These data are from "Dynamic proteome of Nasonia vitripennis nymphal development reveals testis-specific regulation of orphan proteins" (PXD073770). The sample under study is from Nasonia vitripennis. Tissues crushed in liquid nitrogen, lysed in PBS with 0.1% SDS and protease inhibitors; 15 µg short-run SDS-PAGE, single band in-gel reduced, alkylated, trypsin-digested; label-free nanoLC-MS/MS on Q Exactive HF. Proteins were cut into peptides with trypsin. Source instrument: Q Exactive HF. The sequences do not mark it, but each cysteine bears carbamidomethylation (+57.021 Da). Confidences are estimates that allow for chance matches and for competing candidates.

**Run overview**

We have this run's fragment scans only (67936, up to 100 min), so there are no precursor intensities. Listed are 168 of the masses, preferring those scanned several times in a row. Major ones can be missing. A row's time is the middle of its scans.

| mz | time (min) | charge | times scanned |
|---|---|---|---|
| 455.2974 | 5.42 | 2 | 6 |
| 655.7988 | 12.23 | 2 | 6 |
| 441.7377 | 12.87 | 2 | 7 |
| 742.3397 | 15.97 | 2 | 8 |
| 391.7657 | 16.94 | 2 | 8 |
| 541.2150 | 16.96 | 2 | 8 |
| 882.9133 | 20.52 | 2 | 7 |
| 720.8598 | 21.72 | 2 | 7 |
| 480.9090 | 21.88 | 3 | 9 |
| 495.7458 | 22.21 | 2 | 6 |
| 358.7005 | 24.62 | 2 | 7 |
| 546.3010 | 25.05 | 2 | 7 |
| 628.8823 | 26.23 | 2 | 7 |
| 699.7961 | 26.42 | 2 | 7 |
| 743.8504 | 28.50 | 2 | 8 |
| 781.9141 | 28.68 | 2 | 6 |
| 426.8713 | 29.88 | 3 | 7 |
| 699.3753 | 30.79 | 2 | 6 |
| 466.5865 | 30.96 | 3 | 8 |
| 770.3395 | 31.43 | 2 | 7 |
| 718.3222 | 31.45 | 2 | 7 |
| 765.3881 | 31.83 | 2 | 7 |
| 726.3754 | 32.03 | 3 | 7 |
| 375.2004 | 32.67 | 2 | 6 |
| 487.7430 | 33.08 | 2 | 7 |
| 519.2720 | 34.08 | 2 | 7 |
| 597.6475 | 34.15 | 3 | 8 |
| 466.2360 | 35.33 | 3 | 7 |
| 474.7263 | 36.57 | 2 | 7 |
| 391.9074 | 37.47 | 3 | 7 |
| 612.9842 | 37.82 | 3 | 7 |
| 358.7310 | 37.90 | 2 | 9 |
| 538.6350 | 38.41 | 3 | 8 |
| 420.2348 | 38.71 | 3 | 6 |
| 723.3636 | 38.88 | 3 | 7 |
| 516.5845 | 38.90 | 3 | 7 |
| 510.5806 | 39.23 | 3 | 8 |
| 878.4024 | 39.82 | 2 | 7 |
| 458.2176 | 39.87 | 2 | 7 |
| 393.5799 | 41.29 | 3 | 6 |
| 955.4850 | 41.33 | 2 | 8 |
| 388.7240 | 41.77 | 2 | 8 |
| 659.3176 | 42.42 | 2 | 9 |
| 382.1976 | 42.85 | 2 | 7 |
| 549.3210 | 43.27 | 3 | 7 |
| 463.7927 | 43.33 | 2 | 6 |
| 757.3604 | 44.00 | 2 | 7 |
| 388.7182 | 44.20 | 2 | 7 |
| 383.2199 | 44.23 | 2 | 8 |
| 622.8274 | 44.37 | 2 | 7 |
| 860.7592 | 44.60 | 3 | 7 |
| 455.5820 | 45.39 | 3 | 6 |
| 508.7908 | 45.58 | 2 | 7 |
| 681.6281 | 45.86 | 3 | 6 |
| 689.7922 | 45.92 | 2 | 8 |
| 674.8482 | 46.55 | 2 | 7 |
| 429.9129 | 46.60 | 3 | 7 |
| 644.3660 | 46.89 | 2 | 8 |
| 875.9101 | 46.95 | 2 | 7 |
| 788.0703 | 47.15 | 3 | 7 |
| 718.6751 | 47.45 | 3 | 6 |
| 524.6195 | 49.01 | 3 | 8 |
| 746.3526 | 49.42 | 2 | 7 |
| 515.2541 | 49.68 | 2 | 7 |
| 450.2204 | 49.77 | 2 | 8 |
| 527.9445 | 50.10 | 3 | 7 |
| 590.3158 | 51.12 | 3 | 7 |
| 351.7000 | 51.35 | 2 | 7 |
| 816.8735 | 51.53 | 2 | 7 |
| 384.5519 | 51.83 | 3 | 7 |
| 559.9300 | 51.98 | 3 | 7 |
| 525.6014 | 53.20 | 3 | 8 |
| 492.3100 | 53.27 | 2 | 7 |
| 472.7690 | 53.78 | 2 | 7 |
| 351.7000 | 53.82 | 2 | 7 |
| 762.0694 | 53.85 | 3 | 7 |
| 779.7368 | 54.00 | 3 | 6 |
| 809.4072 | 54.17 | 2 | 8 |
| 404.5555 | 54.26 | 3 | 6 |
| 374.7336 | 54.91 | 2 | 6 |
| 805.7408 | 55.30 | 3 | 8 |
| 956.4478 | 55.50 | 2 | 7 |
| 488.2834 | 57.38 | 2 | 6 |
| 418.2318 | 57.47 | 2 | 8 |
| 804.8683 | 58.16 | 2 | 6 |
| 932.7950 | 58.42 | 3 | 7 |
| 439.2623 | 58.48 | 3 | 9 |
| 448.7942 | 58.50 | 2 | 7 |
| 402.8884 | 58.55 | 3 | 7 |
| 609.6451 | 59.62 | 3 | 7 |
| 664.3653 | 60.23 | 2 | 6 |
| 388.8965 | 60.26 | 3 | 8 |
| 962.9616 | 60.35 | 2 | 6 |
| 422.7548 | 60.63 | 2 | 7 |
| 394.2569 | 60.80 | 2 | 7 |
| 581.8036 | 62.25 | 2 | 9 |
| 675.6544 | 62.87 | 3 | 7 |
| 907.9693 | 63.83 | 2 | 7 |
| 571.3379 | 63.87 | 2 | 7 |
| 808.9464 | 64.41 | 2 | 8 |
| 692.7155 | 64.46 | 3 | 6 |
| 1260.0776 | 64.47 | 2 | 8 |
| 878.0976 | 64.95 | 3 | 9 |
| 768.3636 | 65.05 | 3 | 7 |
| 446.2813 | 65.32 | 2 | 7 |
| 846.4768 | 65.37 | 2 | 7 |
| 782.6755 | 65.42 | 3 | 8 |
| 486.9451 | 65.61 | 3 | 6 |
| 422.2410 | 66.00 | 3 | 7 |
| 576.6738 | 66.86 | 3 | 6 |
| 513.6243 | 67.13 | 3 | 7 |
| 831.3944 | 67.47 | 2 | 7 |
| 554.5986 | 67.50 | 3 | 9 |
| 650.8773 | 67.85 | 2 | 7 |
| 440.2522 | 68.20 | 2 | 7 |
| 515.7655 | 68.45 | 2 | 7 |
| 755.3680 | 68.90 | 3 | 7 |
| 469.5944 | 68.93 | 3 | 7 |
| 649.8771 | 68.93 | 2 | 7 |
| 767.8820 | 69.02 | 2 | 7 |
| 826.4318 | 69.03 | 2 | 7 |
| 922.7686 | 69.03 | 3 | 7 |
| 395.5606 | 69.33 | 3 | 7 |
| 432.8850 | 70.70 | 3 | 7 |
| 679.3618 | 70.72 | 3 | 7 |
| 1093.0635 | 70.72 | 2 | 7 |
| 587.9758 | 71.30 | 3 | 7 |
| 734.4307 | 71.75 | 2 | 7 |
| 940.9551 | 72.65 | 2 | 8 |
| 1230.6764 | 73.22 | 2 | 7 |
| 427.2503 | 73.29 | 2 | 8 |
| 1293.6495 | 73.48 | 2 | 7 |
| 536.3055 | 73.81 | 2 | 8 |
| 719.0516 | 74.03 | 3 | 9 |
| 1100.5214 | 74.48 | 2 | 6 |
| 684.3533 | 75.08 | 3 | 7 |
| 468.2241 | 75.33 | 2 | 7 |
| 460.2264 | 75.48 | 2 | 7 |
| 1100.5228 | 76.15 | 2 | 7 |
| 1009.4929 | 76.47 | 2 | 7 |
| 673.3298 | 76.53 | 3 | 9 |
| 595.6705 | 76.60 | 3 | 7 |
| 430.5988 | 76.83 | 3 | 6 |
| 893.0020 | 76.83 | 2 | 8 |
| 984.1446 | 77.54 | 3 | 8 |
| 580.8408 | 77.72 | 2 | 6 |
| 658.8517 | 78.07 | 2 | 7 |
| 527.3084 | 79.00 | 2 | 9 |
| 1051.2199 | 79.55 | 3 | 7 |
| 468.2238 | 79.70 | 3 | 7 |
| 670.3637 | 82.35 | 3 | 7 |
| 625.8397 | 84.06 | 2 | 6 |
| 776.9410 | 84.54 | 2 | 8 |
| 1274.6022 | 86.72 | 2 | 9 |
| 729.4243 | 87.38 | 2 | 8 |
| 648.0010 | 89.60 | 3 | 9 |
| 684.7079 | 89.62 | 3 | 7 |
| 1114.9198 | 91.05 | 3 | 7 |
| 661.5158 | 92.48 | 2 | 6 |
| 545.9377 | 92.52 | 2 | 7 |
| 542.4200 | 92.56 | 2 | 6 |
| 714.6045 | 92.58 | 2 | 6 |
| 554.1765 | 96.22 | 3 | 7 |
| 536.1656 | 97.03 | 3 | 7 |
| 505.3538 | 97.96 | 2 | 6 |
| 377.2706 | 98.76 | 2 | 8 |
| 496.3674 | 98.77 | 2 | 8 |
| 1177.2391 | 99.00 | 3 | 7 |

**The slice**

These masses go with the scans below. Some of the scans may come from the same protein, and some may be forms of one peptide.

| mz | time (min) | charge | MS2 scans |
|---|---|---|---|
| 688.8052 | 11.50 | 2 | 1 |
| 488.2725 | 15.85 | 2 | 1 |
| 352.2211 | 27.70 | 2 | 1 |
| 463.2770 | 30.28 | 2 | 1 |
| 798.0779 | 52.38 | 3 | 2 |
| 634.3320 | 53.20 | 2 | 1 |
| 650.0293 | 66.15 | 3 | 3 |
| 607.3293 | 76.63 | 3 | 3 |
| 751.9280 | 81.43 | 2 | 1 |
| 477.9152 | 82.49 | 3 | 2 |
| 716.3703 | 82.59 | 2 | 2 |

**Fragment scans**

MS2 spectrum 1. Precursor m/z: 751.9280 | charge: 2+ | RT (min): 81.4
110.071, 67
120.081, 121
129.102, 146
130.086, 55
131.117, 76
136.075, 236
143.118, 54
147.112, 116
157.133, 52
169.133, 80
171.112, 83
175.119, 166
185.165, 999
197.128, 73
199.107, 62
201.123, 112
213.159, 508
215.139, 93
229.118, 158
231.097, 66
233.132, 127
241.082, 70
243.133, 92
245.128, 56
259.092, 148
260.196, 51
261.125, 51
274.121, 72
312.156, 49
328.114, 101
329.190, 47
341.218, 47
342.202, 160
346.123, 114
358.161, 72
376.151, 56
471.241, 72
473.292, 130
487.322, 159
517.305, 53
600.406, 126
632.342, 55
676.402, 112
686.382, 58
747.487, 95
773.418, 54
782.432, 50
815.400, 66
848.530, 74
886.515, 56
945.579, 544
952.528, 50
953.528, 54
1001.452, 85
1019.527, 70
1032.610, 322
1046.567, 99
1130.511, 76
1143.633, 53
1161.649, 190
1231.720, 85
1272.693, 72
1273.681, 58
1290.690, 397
Ranked matches:
  LVEESPTFINLLK (confidence 99%)
From: Neurochondrin-like protein (103316962, A0A7M7M241)
Assigned peaks: 147.112 (y1); 260.196 (y2); 487.322 (y4); 600.406 (y5); 848.530 (y7); 945.579 (y8); 473.292 (y8²⁺); 1032.610 (y9); 1161.649 (y10); 1290.690 (y11); 213.159 (b2); 342.202 (b3); 471.241 (b4); 129.102 (y1-H2O); 130.086 (y1-NH3); 1143.633 (y10-H2O); 1272.693 (y11-H2O); 686.382 (y12-H2O²⁺); 185.165 (a2); 171.112 (internal PT-CO); 199.107 (internal PT); 201.123 (internal VE-CO); 229.118 (internal VE); 231.097 (internal EE-CO); 241.082 (internal EE-H2O); 259.092 (internal EE); 328.114 (internal EES-H2O); 341.218 (internal INL); 346.123 (internal EES); 358.161 (internal VEE); 120.081 (Imm-F)

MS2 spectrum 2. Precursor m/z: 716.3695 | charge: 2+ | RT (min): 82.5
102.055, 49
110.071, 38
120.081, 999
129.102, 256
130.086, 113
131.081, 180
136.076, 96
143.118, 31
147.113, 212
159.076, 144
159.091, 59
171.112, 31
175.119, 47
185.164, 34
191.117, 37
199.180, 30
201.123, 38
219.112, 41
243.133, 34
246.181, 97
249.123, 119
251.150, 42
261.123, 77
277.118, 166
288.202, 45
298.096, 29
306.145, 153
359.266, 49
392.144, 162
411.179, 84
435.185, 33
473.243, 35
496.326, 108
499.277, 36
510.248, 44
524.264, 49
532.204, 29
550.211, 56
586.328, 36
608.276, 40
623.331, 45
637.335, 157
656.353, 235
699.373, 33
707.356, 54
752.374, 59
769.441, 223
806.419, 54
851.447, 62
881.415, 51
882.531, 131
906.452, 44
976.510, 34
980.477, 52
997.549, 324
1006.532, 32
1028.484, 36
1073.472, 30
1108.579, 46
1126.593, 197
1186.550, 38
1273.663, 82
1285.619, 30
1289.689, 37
Ranked matches:
  SAFEDLLCHLVK (confidence 99%)
From: Neurochondrin-like protein (103316962, A0A7M7M241)
Assigned peaks: 147.113 (y1); 246.181 (y2); 359.266 (y3); 496.326 (y4); 656.353 (y5); 769.441 (y6); 882.531 (y7); 997.549 (y8); 499.277 (y8²⁺); 1126.593 (y9); 1273.663 (y10); 637.335 (y10²⁺); 159.076 (b2); 306.145 (b3); 435.185 (b4); 550.211 (b5); 1073.472 (b9); 1186.550 (b10); 1285.619 (b11); 129.102 (y1-H2O); 130.086 (y1-NH3); 1108.579 (y9-H2O); 532.204 (b5-H2O); 131.081 (a2); 707.356 (p-H2O²⁺); 191.117 (internal AF-CO); 219.112 (internal AF); 249.123 (internal FE-CO); 251.150 (internal HL); 277.118 (internal FE); 298.096 (internal CH); 392.144 (internal FED); 411.179 (internal LCH); 510.248 (internal CHLV); 524.264 (internal LLCH); 102.055 (Imm-E); 110.071 (Imm-H); 120.081 (Imm-F)

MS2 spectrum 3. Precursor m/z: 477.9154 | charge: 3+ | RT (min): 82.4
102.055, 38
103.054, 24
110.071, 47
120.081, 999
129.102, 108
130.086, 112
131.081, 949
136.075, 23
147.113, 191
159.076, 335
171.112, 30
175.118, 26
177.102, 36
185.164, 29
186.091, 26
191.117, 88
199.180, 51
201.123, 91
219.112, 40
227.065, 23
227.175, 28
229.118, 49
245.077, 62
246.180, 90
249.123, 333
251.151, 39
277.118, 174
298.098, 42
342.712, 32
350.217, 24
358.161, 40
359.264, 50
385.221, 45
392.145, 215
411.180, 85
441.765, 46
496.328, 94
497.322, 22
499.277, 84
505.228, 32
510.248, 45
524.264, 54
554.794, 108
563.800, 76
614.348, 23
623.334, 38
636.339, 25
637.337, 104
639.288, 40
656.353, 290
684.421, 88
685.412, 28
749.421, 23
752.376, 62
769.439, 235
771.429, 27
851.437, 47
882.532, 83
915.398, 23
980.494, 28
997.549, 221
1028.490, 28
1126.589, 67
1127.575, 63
The same neutral mass as scan 2, at another charge and at about the same time. Shared peaks include scan 2's y4, y5, y6, y7, y8, y8²⁺, y9 and y10²⁺.
Ranked matches:
  SAFEDLLCHLVK (confidence 99%)
From: Neurochondrin-like protein (103316962, A0A7M7M241)
Assigned peaks: 147.113 (y1); 246.180 (y2); 359.264 (y3); 496.328 (y4); 656.353 (y5); 769.439 (y6); 385.221 (y6²⁺); 882.532 (y7); 441.765 (y7²⁺); 997.549 (y8); 499.277 (y8²⁺); 1126.589 (y9); 563.800 (y9²⁺); 637.337 (y10²⁺); 159.076 (b2); 129.102 (y1-H2O); 130.086 (y1-NH3); 554.794 (y9-H2O²⁺); 131.081 (a2); 191.117 (internal AF-CO); 199.180 (internal LL-CO); 201.123 (internal DL-CO); 219.112 (internal AF); 227.065 (internal ED-H2O); 227.175 (internal LL); 229.118 (internal DL); 245.077 (internal ED); 249.123 (internal FE-CO); 251.151 (internal HL); 277.118 (internal FE); 298.098 (internal CH); 350.217 (internal HLV); 358.161 (internal EDL); 392.145 (internal FED); 411.180 (internal LCH); 505.228 (internal FEDL); 510.248 (internal CHLV); 524.264 (internal LLCH); 102.055 (Imm-E); 110.071 (Imm-H); 120.081 (Imm-F)

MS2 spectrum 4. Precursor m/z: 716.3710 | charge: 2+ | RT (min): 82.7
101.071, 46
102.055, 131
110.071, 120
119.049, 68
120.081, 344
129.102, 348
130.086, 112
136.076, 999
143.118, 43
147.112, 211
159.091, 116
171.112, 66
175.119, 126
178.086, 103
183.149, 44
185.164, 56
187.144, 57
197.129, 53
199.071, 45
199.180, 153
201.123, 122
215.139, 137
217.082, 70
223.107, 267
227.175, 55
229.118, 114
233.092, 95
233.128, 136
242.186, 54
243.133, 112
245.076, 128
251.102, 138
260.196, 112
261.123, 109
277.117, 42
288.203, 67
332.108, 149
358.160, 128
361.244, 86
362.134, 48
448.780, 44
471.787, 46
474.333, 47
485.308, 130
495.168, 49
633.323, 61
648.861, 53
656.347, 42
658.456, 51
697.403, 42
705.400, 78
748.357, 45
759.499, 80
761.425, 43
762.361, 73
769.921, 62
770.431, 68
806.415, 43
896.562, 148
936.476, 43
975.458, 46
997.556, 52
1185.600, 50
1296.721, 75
Same precursor as scan 2 and at about the same time. Recurring here: that scan's y1, y5 and y8.
Ranked matches:
  SAFEDLLCHLVK (confidence 90%)
From: Neurochondrin-like protein (103316962, A0A7M7M241)
Assigned peaks: 147.112 (y1); 656.347 (y5); 997.556 (y8); 129.102 (y1-H2O); 130.086 (y1-NH3); 102.055 (Imm-E); 110.071 (Imm-H); 120.081 (Imm-F)

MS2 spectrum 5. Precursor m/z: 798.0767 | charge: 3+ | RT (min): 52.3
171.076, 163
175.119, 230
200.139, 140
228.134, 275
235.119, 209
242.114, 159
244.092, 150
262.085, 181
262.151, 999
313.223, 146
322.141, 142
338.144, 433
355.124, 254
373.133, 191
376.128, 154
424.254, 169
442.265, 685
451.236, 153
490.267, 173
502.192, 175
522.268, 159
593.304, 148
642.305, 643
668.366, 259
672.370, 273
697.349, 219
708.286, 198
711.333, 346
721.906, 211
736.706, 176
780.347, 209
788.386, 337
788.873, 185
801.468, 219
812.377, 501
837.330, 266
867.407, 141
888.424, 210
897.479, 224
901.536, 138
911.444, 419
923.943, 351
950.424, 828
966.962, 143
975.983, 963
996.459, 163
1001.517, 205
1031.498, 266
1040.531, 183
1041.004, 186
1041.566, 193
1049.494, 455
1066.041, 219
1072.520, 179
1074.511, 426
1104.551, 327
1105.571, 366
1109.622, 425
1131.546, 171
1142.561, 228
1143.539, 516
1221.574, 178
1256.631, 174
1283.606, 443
Ranked matches:
  ALKEPAKELEPHVLEEMADSR (confidence 99%)
From: Neurochondrin-like protein (103316962, A0A7M7M241)
Assigned peaks: 175.119 (y1); 262.151 (y2); 950.424 (y8); 1049.494 (y9); 1283.606 (y11); 642.305 (y11²⁺); 975.983 (y17²⁺); 1104.551 (y19²⁺); 736.706 (y19³⁺); 313.223 (b3); 442.265 (b4); 1109.622 (b10); 672.370 (b12²⁺); 721.906 (b13²⁺); 1066.041 (b19²⁺); 424.254 (b4-H2O); 200.139 (internal AK); 235.119 (internal PH)

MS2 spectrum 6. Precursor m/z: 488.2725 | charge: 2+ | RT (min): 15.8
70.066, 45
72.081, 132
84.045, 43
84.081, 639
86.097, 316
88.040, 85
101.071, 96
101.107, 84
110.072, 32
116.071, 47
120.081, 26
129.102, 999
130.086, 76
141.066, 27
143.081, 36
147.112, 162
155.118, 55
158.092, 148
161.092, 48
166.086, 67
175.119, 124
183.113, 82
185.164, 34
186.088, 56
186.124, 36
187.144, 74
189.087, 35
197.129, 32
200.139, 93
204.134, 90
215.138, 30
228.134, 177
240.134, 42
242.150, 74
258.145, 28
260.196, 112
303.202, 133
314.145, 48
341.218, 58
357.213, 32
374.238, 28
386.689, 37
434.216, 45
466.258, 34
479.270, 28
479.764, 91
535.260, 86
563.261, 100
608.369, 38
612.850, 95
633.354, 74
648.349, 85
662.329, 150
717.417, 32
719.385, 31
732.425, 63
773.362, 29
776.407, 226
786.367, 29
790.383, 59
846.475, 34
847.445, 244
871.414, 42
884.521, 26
Ranked matches:
  KAGALTVCR (confidence 99%)
From: Neurochondrin-like protein (103316962, A0A7M7M241)
Assigned peaks: 175.119 (y1); 434.216 (y3); 535.260 (y4); 648.349 (y5); 719.385 (y6); 776.407 (y7); 847.445 (y8); 200.139 (b2); 158.092 (y1-NH3); 183.113 (b2-NH3); 240.134 (b3-NH3); 101.107 (a1); 479.270 (p-H2O²⁺); 479.764 (p-NH3²⁺); 242.150 (internal GAL); 72.081 (Imm-V); 84.081 (Imm-K-NH3); 86.097 (Imm-L/I)

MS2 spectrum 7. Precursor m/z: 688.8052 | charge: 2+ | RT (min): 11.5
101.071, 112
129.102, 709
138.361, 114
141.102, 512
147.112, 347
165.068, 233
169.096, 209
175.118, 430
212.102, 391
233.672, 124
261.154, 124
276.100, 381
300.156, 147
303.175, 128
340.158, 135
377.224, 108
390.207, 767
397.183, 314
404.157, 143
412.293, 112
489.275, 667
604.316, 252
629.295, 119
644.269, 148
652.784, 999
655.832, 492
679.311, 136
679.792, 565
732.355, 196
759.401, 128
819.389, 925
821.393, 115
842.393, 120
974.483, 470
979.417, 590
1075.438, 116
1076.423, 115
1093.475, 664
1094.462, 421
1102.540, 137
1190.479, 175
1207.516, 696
Ranked matches:
  APNNCSQDVSQR selected as M+1 (confidence 99%)
From: Serine/threonine-protein kinase (A0A7M7GB87)
Assigned peaks: 175.118 (y1); 303.175 (y2); 390.207 (y3); 489.275 (y4); 732.355 (y6); 819.389 (y7); 979.417 (y8); 1093.475 (y9); 1207.516 (y10); 652.784 (y11²⁺); 169.096 (b2); 397.183 (b4); 1075.438 (y9-H2O); 1076.423 (y9-NH3); 1190.479 (y10-NH3); 644.269 (y11-NH3²⁺); 141.102 (a2); 679.792 (p-NH3²⁺); 212.102 (internal PN); 101.071 (Imm-Q)

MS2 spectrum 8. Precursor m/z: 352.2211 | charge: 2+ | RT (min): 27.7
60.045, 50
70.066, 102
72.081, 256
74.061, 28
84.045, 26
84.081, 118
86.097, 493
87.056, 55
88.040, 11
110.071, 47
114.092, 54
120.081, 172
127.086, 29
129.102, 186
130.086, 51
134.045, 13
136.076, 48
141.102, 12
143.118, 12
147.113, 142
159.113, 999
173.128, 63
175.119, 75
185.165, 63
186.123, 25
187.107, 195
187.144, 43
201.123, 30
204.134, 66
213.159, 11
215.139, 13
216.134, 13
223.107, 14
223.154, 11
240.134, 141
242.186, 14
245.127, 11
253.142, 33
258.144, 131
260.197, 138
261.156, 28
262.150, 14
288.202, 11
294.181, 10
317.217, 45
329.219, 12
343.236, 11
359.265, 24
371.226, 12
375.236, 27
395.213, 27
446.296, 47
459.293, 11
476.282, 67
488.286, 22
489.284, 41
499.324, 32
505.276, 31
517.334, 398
Ranked matches:
  SVASVLK (confidence 99%)
From: Neurochondrin-like protein (103316962, A0A7M7M241)
Assigned peaks: 147.113 (y1); 260.197 (y2); 359.265 (y3); 446.296 (y4); 517.334 (y5); 187.107 (b2); 258.144 (b3); 129.102 (y1-H2O); 130.086 (y1-NH3); 242.186 (y2-H2O); 215.139 (y4-NH3²⁺); 499.324 (y5-H2O); 240.134 (b3-H2O); 60.045 (a1); 159.113 (a2); 185.165 (internal VL-CO); 213.159 (internal VL); 371.226 (internal ASVL); 72.081 (Imm-V); 84.081 (Imm-K-NH3); 86.097 (Imm-L/I)

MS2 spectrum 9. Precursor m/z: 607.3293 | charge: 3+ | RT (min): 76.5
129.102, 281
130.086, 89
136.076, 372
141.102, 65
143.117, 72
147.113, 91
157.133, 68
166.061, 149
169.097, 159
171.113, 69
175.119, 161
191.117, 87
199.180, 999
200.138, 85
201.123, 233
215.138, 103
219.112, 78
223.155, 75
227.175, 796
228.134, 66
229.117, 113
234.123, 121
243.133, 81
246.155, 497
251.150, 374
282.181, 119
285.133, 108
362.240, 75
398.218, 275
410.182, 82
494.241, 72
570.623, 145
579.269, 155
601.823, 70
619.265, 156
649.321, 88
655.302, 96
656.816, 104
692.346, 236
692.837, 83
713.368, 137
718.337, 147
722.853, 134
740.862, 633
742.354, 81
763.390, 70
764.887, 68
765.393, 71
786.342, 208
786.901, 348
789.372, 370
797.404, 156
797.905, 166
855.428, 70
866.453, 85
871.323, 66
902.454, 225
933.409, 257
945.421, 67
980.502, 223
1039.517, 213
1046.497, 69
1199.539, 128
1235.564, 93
Ranked matches:
  LLLPALCHLAVEEDAR (confidence 99%)
From: Neurochondrin-like protein (103316962, A0A7M7M241)
Assigned peaks: 175.119 (y1); 246.155 (y2); 619.265 (y5); 718.337 (y6); 789.372 (y7); 902.454 (y8); 1039.517 (y9); 1199.539 (y10); 656.816 (y11²⁺); 692.346 (y12²⁺); 740.862 (y13²⁺); 494.241 (y13³⁺); 797.404 (y14²⁺); 227.175 (b2); 199.180 (a2); 141.102 (internal PA-CO); 143.117 (internal AV-CO); 169.097 (internal PA); 171.113 (internal AV); 201.123 (internal VE-CO); 223.155 (internal HL-CO); 229.117 (internal VE); 251.150 (internal HL); 282.181 (internal LPA); 579.269 (internal PALCH); 797.905 (y14²⁺ M+1)

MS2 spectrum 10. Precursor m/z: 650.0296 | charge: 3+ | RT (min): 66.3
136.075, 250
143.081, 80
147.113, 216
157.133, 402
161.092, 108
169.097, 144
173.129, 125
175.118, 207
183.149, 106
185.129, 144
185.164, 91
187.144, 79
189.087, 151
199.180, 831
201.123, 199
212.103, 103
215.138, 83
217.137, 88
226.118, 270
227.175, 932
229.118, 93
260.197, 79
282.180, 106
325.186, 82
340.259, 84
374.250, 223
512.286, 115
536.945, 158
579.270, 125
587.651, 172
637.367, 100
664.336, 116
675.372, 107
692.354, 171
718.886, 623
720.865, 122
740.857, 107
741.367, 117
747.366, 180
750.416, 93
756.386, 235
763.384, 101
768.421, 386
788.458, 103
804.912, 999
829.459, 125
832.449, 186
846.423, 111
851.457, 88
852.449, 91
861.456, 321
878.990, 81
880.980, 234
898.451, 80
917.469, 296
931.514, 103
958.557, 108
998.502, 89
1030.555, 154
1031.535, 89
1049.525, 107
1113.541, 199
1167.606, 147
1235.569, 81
Against scan 9, the neutral mass is about 128.10 Da heavier. Recurring here: scan 9's b2. Shifted by that mass: scan 9's y2 to 374.250 (y3 here), y5 to 747.366 (y6 here), y6 to 846.423 (y7 here), y7 to 917.469 (y8 here), y8 to 1030.555 (y9 here).
Ranked matches:
  LLLPALCHLAVEEDARK (confidence 99%)
From: Neurochondrin-like protein (103316962, A0A7M7M241)
Assigned peaks: 147.113 (y1); 374.250 (y3); 747.366 (y6); 846.423 (y7); 917.469 (y8); 1030.555 (y9); 1167.606 (y10); 720.865 (y12²⁺); 756.386 (y13²⁺); 804.912 (y14²⁺); 536.945 (y14³⁺); 861.456 (y15²⁺); 227.175 (b2); 340.259 (b3); 852.449 (y15-H2O²⁺); 199.180 (a2); 157.133 (internal AL-CO); 169.097 (internal PA); 185.129 (internal AL); 201.123 (internal VE-CO); 229.118 (internal VE); 282.180 (internal LPA); 579.270 (internal PALCH); 692.354 (internal PALCHL)

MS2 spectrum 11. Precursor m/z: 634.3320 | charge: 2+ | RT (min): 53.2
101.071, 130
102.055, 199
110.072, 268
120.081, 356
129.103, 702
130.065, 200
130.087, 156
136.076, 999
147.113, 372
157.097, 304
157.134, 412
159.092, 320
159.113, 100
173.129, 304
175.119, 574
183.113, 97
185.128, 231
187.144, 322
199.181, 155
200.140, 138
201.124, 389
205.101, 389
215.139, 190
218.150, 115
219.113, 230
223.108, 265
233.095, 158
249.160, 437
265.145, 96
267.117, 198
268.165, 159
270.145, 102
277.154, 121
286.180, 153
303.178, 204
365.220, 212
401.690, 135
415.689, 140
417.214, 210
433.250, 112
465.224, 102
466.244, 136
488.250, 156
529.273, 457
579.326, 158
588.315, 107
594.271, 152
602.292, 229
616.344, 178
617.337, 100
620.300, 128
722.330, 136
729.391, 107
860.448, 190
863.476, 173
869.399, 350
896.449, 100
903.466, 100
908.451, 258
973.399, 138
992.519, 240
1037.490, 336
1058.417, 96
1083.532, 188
Ranked matches:
  AITLFQSDTGSK (confidence 99%)
From: Serine/threonine-protein kinase (A0A7M7GB87)
Assigned peaks: 147.113 (y1); 594.271 (y6); 722.330 (y7); 869.399 (y8); 1083.532 (y10); 185.128 (b2); 286.180 (b3); 129.103 (y1-H2O); 130.087 (y1-NH3); 268.165 (b3-H2O); 157.134 (a2); 101.071 (Imm-Q); 120.081 (Imm-F)

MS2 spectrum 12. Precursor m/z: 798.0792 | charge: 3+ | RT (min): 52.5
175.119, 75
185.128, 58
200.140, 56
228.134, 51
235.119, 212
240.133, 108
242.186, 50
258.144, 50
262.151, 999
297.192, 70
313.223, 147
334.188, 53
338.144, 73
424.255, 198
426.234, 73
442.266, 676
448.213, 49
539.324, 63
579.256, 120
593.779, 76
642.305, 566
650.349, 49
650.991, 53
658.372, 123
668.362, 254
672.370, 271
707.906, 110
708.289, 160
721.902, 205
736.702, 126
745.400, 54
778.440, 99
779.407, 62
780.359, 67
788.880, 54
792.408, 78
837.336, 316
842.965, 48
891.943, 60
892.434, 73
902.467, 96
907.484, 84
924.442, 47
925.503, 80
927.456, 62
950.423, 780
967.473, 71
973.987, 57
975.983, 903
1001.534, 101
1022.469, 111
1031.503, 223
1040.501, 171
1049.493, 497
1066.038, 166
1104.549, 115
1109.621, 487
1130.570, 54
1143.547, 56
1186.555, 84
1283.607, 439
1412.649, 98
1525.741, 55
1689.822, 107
The same precursor as scan 5 and at about the same time. Shared peaks include scan 5's y2, y8, y9, y11, y11²⁺, y17²⁺, y19²⁺ and y19³⁺.
Ranked matches:
  ALKEPAKELEPHVLEEMADSR (confidence 99%)
From: Neurochondrin-like protein (103316962, A0A7M7M241)
Assigned peaks: 175.119 (y1); 262.151 (y2); 448.213 (y4); 579.256 (y5); 837.336 (y7); 950.423 (y8); 1049.493 (y9); 1186.555 (y10); 593.779 (y10²⁺); 1283.607 (y11); 642.305 (y11²⁺); 1412.649 (y12); 1525.741 (y13); 891.943 (y15²⁺); 927.456 (y16²⁺); 975.983 (y17²⁺); 1040.501 (y18²⁺); 1104.549 (y19²⁺); 736.702 (y19³⁺); 185.128 (b2); 313.223 (b3); 442.266 (b4); 539.324 (b5); 1109.621 (b10); 672.370 (b12²⁺); 721.902 (b13²⁺); 778.440 (b14²⁺); 842.965 (b15²⁺); 907.484 (b16²⁺); 1066.038 (b19²⁺); 967.473 (y17-NH3²⁺); 424.255 (b4-H2O); 792.408 (p-NH3³⁺); 200.140 (internal AK); 235.119 (internal PH); 240.133 (internal KE-H2O); 242.186 (internal LK); 258.144 (internal KE); 297.192 (internal PAK); 334.188 (internal PHV); 426.234 (internal KEPA); 668.362 (internal PAKELE)

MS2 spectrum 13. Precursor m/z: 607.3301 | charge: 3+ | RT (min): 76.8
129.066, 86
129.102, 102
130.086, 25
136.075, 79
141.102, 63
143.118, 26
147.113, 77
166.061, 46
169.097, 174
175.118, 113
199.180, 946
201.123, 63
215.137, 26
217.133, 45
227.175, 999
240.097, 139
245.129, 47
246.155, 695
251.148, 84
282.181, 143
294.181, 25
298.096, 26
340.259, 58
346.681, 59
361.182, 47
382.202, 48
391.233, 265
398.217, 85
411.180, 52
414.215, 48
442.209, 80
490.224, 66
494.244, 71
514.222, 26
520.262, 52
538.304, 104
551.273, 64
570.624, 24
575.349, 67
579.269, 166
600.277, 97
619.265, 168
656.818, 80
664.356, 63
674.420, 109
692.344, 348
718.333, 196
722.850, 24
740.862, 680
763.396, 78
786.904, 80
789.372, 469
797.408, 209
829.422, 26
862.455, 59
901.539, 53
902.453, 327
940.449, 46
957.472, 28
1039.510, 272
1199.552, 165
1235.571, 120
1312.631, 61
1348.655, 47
Same precursor as scan 9 and at about the same time. Shared peaks include scan 9's y8, y9, y10, y11²⁺, y12²⁺, y13²⁺, y13³⁺ and y14²⁺.
Ranked matches:
  LLLPALCHLAVEEDAR (confidence 99%)
From: Neurochondrin-like protein (103316962, A0A7M7M241)
Assigned peaks: 175.118 (y1); 246.155 (y2); 361.182 (y3); 490.224 (y4); 619.265 (y5); 718.333 (y6); 789.372 (y7); 902.453 (y8); 1039.510 (y9); 520.262 (y9²⁺); 1199.552 (y10); 600.277 (y10²⁺); 1312.631 (y11); 656.818 (y11²⁺); 692.344 (y12²⁺); 740.862 (y13²⁺); 494.244 (y13³⁺); 797.408 (y14²⁺); 227.175 (b2); 340.259 (b3); 199.180 (a2); 141.102 (internal PA-CO); 169.097 (internal PA); 251.148 (internal HL); 282.181 (internal LPA); 298.096 (internal CH); 411.180 (internal LCH); 442.209 (internal PALC); 579.269 (internal PALCH)

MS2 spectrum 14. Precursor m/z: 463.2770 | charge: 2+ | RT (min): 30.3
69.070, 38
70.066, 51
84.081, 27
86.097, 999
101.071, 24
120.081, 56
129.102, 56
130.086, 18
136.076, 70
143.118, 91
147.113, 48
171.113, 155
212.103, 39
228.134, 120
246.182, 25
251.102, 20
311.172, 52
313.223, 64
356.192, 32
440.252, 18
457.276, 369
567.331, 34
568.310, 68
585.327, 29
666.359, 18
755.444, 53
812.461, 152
Ranked matches:
  IGGLQPNVK (confidence 99%)
From: Neurochondrin-like protein (103316962, A0A7M7M241)
Assigned peaks: 147.113 (y1); 246.182 (y2); 457.276 (y4); 585.327 (y5); 755.444 (y7); 812.461 (y8); 171.113 (b2); 228.134 (b3); 129.102 (y1-H2O); 130.086 (y1-NH3); 440.252 (y4-NH3); 568.310 (y5-NH3); 143.118 (a2); 212.103 (internal PN); 311.172 (internal PNV); 356.192 (internal GGLQ); 70.066 (Imm-P); 84.081 (Imm-K-NH3); 86.097 (Imm-L/I); 101.071 (Imm-Q)

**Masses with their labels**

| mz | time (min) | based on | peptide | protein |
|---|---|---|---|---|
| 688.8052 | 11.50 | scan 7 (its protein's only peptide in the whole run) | APNNCSQDVSQR selected as M+1 | Serine/threonine-protein kinase (A0A7M7GB87) (rests on one peptide) |
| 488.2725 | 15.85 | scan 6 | KAGALTVCR | Neurochondrin-like protein (A0A7M7M241) |
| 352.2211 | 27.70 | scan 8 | SVASVLK | Neurochondrin-like protein (A0A7M7M241) |
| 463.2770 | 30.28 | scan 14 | IGGLQPNVK | Neurochondrin-like protein (A0A7M7M241) |
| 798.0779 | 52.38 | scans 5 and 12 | ALKEPAKELEPHVLEEMADSR | Neurochondrin-like protein (A0A7M7M241) |
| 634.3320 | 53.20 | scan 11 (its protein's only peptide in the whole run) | AITLFQSDTGSK | Serine/threonine-protein kinase (A0A7M7GB87) (rests on one peptide) |
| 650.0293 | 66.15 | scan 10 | LLLPALCHLAVEEDARK | Neurochondrin-like protein (A0A7M7M241) |
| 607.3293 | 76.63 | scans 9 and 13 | LLLPALCHLAVEEDAR | Neurochondrin-like protein (A0A7M7M241) |
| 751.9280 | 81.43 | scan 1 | LVEESPTFINLLK | Neurochondrin-like protein (A0A7M7M241) |
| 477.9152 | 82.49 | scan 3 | SAFEDLLCHLVK | Neurochondrin-like protein (A0A7M7M241) |
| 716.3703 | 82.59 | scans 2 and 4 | SAFEDLLCHLVK | Neurochondrin-like protein (A0A7M7M241) |

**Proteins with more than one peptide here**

- Scans 1, 2, 3, 4, 5, 6, 8, 9, 10, 12, 13 and 14: 8 peptides of Neurochondrin-like protein (103316962, A0A7M7M241). These scans cover residues 464-480, 517-537, 557-569, 695-715 and 719-734 of its 748 residues.
- Scans 7 and 11: 2 peptides of Serine/threonine-protein kinase (A0A7M7GB87). These scans cover residues 161-172 and 436-447 of its 866 residues.